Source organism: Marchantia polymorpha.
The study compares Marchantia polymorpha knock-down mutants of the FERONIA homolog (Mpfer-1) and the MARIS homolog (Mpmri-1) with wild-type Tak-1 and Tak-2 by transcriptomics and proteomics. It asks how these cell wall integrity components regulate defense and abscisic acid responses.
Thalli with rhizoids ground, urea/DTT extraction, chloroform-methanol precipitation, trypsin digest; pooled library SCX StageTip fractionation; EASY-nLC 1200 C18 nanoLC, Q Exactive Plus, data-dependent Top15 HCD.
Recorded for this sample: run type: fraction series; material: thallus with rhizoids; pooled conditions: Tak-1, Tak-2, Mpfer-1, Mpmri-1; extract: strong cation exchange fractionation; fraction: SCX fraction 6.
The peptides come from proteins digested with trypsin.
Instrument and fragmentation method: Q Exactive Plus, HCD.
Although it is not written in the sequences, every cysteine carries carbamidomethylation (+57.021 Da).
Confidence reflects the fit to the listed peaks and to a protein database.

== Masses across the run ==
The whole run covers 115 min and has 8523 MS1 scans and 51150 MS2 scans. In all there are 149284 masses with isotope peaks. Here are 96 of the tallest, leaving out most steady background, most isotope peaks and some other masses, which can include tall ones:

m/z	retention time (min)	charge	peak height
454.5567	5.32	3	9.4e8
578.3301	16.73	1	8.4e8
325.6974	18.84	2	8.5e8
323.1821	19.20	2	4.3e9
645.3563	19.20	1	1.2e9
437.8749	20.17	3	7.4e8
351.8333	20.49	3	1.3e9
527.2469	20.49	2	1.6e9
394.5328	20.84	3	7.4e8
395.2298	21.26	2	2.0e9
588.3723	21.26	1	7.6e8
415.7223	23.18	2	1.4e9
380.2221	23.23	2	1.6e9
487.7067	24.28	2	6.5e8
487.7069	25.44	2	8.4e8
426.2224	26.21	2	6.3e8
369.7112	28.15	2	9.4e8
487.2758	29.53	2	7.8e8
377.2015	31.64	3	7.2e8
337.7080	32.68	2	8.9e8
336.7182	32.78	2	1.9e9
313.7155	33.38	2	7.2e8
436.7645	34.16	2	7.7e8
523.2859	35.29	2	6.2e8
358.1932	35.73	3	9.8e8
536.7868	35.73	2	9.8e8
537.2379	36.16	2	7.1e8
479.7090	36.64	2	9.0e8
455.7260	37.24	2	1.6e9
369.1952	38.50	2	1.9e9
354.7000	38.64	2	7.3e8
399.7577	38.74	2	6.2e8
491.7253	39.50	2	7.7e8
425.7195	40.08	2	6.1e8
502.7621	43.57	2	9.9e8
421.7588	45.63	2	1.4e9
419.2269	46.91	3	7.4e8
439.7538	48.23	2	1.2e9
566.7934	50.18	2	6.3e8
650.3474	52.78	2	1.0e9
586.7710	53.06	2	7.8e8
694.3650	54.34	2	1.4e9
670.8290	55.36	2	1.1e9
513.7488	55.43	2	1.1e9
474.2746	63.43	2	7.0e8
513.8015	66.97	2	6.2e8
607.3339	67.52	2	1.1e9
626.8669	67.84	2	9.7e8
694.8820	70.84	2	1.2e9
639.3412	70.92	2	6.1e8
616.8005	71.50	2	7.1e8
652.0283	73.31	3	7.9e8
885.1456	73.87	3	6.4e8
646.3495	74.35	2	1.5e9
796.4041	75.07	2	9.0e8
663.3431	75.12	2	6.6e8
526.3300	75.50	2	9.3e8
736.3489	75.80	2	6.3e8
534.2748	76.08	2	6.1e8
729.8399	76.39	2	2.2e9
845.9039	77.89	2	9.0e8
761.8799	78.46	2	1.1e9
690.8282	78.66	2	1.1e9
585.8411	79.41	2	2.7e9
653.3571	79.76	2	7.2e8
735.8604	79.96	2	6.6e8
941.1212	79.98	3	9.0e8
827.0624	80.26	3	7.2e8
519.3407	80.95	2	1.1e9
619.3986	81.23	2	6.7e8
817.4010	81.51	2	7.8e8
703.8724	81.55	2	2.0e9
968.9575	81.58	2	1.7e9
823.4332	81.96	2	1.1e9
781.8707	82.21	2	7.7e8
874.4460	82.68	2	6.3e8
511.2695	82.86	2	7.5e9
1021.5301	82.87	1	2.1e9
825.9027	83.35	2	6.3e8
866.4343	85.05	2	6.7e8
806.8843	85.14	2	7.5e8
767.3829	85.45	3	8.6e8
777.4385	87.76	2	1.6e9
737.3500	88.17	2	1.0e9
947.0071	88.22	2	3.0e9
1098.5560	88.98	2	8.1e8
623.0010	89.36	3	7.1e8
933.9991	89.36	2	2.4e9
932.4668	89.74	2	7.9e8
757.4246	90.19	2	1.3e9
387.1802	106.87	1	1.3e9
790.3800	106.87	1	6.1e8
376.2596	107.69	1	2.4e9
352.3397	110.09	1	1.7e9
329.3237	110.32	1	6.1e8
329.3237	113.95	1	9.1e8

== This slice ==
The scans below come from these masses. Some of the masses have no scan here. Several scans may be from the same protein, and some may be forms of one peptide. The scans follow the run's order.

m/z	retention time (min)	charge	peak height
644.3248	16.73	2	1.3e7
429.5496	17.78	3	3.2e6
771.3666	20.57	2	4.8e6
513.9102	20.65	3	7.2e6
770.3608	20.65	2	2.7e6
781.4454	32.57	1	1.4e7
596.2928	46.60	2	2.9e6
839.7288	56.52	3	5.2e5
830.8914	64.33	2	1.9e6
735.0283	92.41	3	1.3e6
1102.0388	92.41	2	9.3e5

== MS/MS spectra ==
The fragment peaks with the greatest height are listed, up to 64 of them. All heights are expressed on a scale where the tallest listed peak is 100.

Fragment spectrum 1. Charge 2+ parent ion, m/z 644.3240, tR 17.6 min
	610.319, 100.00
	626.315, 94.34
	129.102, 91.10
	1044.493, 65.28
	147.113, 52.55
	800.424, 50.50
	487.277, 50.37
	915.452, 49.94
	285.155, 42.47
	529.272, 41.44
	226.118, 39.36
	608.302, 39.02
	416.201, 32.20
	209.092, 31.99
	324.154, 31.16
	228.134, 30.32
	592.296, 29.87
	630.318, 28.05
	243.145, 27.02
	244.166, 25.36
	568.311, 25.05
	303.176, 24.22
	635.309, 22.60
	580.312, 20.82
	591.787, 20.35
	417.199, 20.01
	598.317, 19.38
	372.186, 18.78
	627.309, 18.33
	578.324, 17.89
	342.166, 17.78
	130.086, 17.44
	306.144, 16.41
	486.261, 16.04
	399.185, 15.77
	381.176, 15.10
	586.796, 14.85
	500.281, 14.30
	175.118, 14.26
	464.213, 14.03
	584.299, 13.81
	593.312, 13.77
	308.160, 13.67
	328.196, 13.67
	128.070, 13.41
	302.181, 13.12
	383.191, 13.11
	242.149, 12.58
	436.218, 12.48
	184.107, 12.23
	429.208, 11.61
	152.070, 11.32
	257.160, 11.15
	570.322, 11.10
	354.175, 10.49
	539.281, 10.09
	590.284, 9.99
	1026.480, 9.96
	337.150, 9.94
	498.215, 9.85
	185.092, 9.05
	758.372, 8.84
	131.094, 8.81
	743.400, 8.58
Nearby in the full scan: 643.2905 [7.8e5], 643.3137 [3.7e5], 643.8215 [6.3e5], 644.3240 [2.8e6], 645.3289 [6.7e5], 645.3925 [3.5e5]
Putative peptide: NKEDGLTPEQR isolated at M+1, probability 0.99
Source protein: Small EDRK-rich factor-like N-terminal domain-containing protein (AXG93_40s1170, A0A176WBN7)
Ions assigned:
175.118: y_1
226.118: b_2-NH3
243.145: b_2
303.176: y_2
354.175: b_3-H2O
372.186: b_3
529.272: y_4
586.796: y_10²⁺
630.318: y_5
635.309: p-NH3²⁺
743.400: y_6
758.372: b_7
800.424: y_7
915.452: y_8
1026.480: y_9-H2O
1044.493: y_9

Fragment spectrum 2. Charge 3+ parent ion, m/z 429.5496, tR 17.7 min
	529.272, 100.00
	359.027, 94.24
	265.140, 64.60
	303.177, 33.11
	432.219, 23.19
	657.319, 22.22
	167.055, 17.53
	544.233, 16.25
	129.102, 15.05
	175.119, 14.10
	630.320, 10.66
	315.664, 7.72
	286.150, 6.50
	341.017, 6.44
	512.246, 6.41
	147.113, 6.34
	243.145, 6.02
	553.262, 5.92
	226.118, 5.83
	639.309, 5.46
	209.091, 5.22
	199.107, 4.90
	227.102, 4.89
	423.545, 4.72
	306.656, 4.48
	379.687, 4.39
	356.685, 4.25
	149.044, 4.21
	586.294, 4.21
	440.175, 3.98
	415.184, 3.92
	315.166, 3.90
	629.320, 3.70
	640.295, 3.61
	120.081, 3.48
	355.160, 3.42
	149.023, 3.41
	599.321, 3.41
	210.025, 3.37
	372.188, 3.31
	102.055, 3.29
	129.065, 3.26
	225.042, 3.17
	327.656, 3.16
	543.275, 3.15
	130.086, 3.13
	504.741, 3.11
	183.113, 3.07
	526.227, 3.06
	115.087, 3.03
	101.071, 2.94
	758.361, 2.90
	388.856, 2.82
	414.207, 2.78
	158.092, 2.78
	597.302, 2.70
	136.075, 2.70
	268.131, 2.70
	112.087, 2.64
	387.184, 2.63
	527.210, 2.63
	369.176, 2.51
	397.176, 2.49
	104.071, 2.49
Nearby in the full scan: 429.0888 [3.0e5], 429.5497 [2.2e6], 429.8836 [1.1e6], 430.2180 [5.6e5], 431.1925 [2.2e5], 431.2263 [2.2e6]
Putative peptide: NKEDGLTPEQR, probability 0.98
Source protein: Small EDRK-rich factor-like N-terminal domain-containing protein (AXG93_40s1170, A0A176WBN7)
Ions assigned:
101.071: immonium Q
102.055: immonium E
112.087: immonium R-NH3
158.092: y_1-NH3
175.119: y_1
199.107: TP internal
209.091: PE-H2O internal
226.118: b_2-NH3
227.102: PE internal
243.145: b_2
265.140: y_4²⁺
286.150: y_2-NH3
303.177: y_2
306.656: y_5-H2O²⁺
315.664: y_5²⁺
355.160: b_3-NH3
372.188: b_3
379.687: b_7²⁺
387.184: DGLT internal
414.207: y_3-H2O
415.184: EDGL internal
423.545: p-H2O³⁺
432.219: y_3
512.246: y_4-NH3
526.227: b_5-H2O
527.210: b_5-NH3
529.272: y_4
544.233: b_5
629.320: a_6
630.320: y_5
639.309: b_6-H2O
640.295: b_6-NH3
657.319: b_6
758.361: b_7

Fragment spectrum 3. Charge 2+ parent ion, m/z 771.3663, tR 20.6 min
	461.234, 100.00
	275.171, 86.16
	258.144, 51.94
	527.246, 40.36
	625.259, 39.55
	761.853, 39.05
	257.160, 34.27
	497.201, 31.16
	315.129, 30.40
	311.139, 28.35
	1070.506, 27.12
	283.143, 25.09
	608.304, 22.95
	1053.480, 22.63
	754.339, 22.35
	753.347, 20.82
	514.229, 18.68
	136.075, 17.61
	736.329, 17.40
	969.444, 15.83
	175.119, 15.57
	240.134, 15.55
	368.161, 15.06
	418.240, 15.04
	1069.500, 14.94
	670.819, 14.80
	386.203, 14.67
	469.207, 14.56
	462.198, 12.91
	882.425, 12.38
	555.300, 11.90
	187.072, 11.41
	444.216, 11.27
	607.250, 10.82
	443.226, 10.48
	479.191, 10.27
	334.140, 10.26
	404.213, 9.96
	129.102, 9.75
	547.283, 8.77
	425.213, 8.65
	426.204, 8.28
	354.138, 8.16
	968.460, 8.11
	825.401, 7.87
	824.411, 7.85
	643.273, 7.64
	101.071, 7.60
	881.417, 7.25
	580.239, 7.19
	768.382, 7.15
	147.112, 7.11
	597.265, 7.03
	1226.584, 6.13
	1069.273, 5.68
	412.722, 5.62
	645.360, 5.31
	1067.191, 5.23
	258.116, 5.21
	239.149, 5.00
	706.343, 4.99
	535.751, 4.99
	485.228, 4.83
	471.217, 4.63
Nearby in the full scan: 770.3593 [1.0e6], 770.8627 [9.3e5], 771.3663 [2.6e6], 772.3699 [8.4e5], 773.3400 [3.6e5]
Putative peptide: EAGGGVTSGGPDHGSVR isolated at M+2, probability 0.99
Source protein: Serine/threonine-protein phosphatase 4 regulatory subunit 3-like central domain-containing protein (Mp_7g09510, A0AAF6BXT1)
Ions assigned:
175.119: y_1
257.160: y_2-NH3
315.129: b_4
354.138: b_5-H2O
418.240: y_4
443.226: a_6
471.217: b_6
555.300: y_5
761.853: p-NH3²⁺
824.411: y_8
881.417: y_9
882.425: y_9 13C
968.460: y_10
1069.500: y_11
1070.506: y_11 13C

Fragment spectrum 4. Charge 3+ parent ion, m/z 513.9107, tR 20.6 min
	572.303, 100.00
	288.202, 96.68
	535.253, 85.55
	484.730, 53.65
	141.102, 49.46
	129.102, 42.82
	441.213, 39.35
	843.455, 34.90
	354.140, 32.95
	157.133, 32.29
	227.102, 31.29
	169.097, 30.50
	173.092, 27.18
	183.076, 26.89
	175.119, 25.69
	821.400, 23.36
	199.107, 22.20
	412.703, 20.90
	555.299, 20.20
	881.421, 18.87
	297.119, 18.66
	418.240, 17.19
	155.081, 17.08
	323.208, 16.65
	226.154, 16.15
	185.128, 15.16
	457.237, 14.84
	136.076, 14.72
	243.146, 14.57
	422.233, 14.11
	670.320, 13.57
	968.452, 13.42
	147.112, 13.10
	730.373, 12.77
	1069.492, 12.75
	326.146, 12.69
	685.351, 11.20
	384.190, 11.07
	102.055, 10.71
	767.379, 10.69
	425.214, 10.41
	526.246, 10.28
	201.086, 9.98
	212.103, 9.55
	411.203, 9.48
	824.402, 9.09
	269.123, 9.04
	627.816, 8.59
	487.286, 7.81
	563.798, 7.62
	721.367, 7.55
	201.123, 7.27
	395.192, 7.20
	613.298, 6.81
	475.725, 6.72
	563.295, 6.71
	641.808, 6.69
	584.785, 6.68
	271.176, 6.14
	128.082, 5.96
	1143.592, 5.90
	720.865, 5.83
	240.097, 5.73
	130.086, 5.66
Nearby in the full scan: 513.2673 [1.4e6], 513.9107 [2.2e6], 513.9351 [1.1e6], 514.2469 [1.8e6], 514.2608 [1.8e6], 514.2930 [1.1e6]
Putative peptide: EAGGGVTSGGPDHGSVR, probability 0.99
Source protein: Serine/threonine-protein phosphatase 4 regulatory subunit 3-like central domain-containing protein (Mp_7g09510, A0AAF6BXT1)
Ions assigned:
102.055: a_1
155.081: GP internal
173.092: a_2
175.119: y_1
183.076: b_2-H2O
201.086: b_2
201.123: VT internal
212.103: GGP internal
240.097: b_3-H2O
297.119: b_4-H2O
354.140: b_5-H2O
384.190: y_7²⁺
412.703: y_8²⁺
418.240: y_4
441.213: y_9²⁺
475.725: y_10-H2O²⁺
484.730: y_10²⁺
526.246: y_11-H2O²⁺
535.253: y_11²⁺
555.299: y_5
584.785: y_12²⁺
613.298: y_13²⁺
641.808: y_14²⁺
670.320: y_6
767.379: y_7
824.402: y_8
881.421: y_9
968.452: y_10
1069.492: y_11

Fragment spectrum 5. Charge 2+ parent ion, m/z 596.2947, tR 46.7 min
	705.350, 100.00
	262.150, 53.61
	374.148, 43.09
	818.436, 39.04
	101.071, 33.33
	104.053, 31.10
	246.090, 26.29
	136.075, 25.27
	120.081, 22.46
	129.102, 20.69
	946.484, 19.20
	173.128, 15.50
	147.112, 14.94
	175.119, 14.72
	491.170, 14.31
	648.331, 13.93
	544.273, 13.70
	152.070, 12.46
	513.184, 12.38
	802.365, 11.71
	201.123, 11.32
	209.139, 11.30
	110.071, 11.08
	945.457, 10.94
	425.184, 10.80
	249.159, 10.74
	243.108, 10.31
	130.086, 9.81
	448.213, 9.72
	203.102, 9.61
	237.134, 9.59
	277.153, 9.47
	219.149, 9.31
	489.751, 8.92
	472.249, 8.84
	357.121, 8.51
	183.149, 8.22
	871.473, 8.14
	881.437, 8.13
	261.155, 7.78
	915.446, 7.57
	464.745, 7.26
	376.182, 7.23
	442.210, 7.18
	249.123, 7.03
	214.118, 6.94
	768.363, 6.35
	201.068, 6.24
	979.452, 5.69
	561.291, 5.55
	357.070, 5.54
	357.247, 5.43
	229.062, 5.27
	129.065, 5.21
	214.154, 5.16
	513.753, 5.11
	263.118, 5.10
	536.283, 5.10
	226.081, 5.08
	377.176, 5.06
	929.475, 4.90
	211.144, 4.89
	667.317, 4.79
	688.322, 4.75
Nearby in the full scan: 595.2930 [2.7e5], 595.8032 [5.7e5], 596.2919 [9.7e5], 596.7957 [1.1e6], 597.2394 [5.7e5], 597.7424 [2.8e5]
Putative peptide: MNQIGSLADSR, probability 0.99
Source protein: Serine/threonine-protein phosphatase 4 regulatory subunit 3-like central domain-containing protein (Mp_7g09510, A0AAF6BXT1)
Ions assigned:
101.071: immonium Q
104.053: immonium M
173.128: SL-CO internal
175.119: y_1
201.123: SL internal
229.062: b_2-NH3
243.108: NQ internal
246.090: b_2
262.150: y_2
357.121: b_3-NH3
374.148: b_3
377.176: y_3
448.213: y_4
464.745: y_9-H2O²⁺
544.273: y_5-NH3
561.291: y_5
648.331: y_6
688.322: y_7-NH3
705.350: y_7
818.436: y_8
946.484: y_9

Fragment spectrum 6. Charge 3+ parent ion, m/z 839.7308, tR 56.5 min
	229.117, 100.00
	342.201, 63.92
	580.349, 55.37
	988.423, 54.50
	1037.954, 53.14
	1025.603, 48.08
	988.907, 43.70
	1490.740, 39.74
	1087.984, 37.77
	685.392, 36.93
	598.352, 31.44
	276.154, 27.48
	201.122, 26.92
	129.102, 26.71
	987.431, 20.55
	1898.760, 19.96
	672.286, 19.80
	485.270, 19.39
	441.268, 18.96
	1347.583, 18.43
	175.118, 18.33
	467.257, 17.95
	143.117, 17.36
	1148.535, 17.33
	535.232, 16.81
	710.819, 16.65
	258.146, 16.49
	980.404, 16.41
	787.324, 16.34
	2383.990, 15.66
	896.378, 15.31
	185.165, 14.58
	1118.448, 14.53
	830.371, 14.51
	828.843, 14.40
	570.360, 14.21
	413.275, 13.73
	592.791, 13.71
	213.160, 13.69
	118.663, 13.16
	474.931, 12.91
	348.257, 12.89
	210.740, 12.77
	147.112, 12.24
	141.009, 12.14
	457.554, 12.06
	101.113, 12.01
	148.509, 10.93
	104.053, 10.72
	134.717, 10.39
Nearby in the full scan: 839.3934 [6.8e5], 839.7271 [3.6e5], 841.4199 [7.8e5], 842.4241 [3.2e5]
Putative peptide: VEIVVGEDKENANMSIDHSGDEK isolated at M+2, probability 0.98
Source protein: Serine/threonine-protein phosphatase 4 regulatory subunit 3-like central domain-containing protein (Mp_7g09510, A0AAF6BXT1)
Ions assigned:
104.053: immonium M
129.102: y_1-H2O
147.112: y_1
185.165: IV-CO internal
201.122: a_2
213.160: IV internal
229.117: b_2
258.146: y_2-H2O
276.154: y_2
342.201: b_3
413.275: a_4
441.268: b_4
485.270: b_9²⁺
535.232: y_5
672.286: y_6
787.324: y_7
987.431: y_9
988.423: y_18²⁺
1037.954: y_19²⁺

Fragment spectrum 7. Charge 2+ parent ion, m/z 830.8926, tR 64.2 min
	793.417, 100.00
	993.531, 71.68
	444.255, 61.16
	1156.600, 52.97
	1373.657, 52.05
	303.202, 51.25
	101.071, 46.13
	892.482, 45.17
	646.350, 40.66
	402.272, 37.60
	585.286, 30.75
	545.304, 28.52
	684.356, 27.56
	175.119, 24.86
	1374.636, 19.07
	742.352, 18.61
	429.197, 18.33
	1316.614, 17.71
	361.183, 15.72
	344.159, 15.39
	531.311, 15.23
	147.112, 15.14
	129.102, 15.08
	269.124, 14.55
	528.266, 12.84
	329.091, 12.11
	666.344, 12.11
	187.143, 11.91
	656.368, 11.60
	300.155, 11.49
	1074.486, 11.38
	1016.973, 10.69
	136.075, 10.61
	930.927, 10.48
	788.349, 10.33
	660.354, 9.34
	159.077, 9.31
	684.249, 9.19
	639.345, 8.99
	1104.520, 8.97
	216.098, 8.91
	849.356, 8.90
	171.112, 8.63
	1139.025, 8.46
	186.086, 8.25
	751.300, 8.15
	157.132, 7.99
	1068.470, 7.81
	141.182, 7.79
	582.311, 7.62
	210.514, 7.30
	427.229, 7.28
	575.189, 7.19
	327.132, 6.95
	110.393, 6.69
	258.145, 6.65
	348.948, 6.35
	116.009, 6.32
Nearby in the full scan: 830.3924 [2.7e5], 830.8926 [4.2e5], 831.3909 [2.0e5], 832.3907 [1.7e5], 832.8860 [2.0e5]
Putative peptide: ASQGCYTVFTTPTAR isolated at M+1, probability 0.99
Source protein: Aminomethyltransferase folate-binding domain-containing protein (AXG93_1615s1060, A0A176VVK8)
Ions assigned:
101.071: immonium Q
136.075: immonium Y
159.077: b_2
175.119: y_1
186.086: QG internal
216.098: SQ internal
269.124: b_3-H2O
300.155: TTP internal
327.132: b_4-NH3
344.159: b_4
427.229: y_4-NH3
444.255: y_4
545.304: y_5
646.350: y_6
742.352: y_13-H2O²⁺
793.417: y_7
849.356: b_8-H2O
892.482: y_8
993.531: y_9
1156.600: y_10
1316.614: y_11
1373.657: y_12

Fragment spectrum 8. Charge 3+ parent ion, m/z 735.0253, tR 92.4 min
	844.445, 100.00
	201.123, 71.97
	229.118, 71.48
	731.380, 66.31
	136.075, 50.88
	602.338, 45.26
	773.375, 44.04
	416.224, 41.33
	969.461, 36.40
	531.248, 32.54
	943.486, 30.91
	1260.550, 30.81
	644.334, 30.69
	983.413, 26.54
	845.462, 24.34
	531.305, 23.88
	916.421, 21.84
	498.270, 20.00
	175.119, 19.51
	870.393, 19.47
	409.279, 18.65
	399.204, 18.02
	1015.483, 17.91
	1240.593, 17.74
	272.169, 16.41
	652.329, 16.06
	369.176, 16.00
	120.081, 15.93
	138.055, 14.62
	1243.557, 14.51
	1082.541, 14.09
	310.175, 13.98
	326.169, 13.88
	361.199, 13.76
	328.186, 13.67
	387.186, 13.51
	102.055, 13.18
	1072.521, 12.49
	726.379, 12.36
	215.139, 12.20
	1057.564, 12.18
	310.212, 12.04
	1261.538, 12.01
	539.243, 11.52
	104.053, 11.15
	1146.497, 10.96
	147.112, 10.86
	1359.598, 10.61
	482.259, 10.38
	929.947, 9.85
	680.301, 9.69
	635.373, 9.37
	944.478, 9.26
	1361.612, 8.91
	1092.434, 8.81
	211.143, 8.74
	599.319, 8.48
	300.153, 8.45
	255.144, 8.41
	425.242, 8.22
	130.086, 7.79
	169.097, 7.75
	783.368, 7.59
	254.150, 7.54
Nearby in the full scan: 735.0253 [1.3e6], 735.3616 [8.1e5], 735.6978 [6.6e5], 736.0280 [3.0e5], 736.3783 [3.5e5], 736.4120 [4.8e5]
Putative peptide: PAPGSELTDDYNVLEAGLWR, probability 0.99
Source protein: Aminomethyltransferase folate-binding domain-containing protein (AXG93_1615s1060, A0A176VVK8)
Ions assigned:
102.055: immonium E
136.075: immonium Y
169.097: b_2
175.119: y_1
361.199: y_2
387.186: GSEL internal
531.305: y_4
539.243: b_6
602.338: y_5
652.329: b_7
731.380: y_6
969.461: y_17²⁺
983.413: b_10
1057.564: y_9
1146.497: b_11
1260.550: b_12
1359.598: b_13
Apparently also in the isolation window: EVVPGMIVTGM(ox)EVAEIDGSPR [z=3] - b_2 229.118, y_2 272.169, b_3 328.186, y_4 416.224, b_5 482.259, y_5 531.248, y_6 644.334, b_7 726.379, y_7 773.375, y_9 943.486, y_10 1072.521

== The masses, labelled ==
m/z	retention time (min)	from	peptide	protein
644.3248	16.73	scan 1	NKEDGLTPEQR isolated at M+1	Small EDRK-rich factor-like N-terminal domain-containing protein (A0A176WBN7)
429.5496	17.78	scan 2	NKEDGLTPEQR	Small EDRK-rich factor-like N-terminal domain-containing protein (A0A176WBN7)
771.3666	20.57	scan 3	EAGGGVTSGGPDHGSVR isolated at M+2	Serine/threonine-protein phosphatase 4 regulatory subunit 3-like central domain-containing protein (A0AAF6BXT1)
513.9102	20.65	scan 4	EAGGGVTSGGPDHGSVR	Serine/threonine-protein phosphatase 4 regulatory subunit 3-like central domain-containing protein (A0AAF6BXT1)
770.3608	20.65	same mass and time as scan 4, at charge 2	EAGGGVTSGGPDHGSVR	Serine/threonine-protein phosphatase 4 regulatory subunit 3-like central domain-containing protein (A0AAF6BXT1)
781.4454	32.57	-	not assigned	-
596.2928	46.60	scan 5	MNQIGSLADSR	Serine/threonine-protein phosphatase 4 regulatory subunit 3-like central domain-containing protein (A0AAF6BXT1)
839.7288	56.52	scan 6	VEIVVGEDKENANMSIDHSGDEK isolated at M+2	Serine/threonine-protein phosphatase 4 regulatory subunit 3-like central domain-containing protein (A0AAF6BXT1)
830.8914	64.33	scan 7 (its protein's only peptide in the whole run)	ASQGCYTVFTTPTAR isolated at M+1	Aminomethyltransferase folate-binding domain-containing protein (A0A176VVK8) (rests on one peptide)
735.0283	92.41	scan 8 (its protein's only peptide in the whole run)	PAPGSELTDDYNVLEAGLWR	Aminomethyltransferase folate-binding domain-containing protein (A0A176VVK8) (rests on one peptide)
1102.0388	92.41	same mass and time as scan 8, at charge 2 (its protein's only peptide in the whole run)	PAPGSELTDDYNVLEAGLWR	Aminomethyltransferase folate-binding domain-containing protein (A0A176VVK8) (rests on one peptide)

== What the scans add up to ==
- Scans 3, 4, 5 and 6: 3 peptides of Serine/threonine-protein phosphatase 4 regulatory subunit 3-like central domain-containing protein (Mp_7g09510, A0AAF6BXT1). These scans cover residues 672-688, 693-703 and 880-902 of its 999 residues.
- Scans 7 and 8: 2 peptides of Aminomethyltransferase folate-binding domain-containing protein (AXG93_1615s1060, A0A176VVK8). These scans cover residues 177-191 and 315-334 of its 437 residues.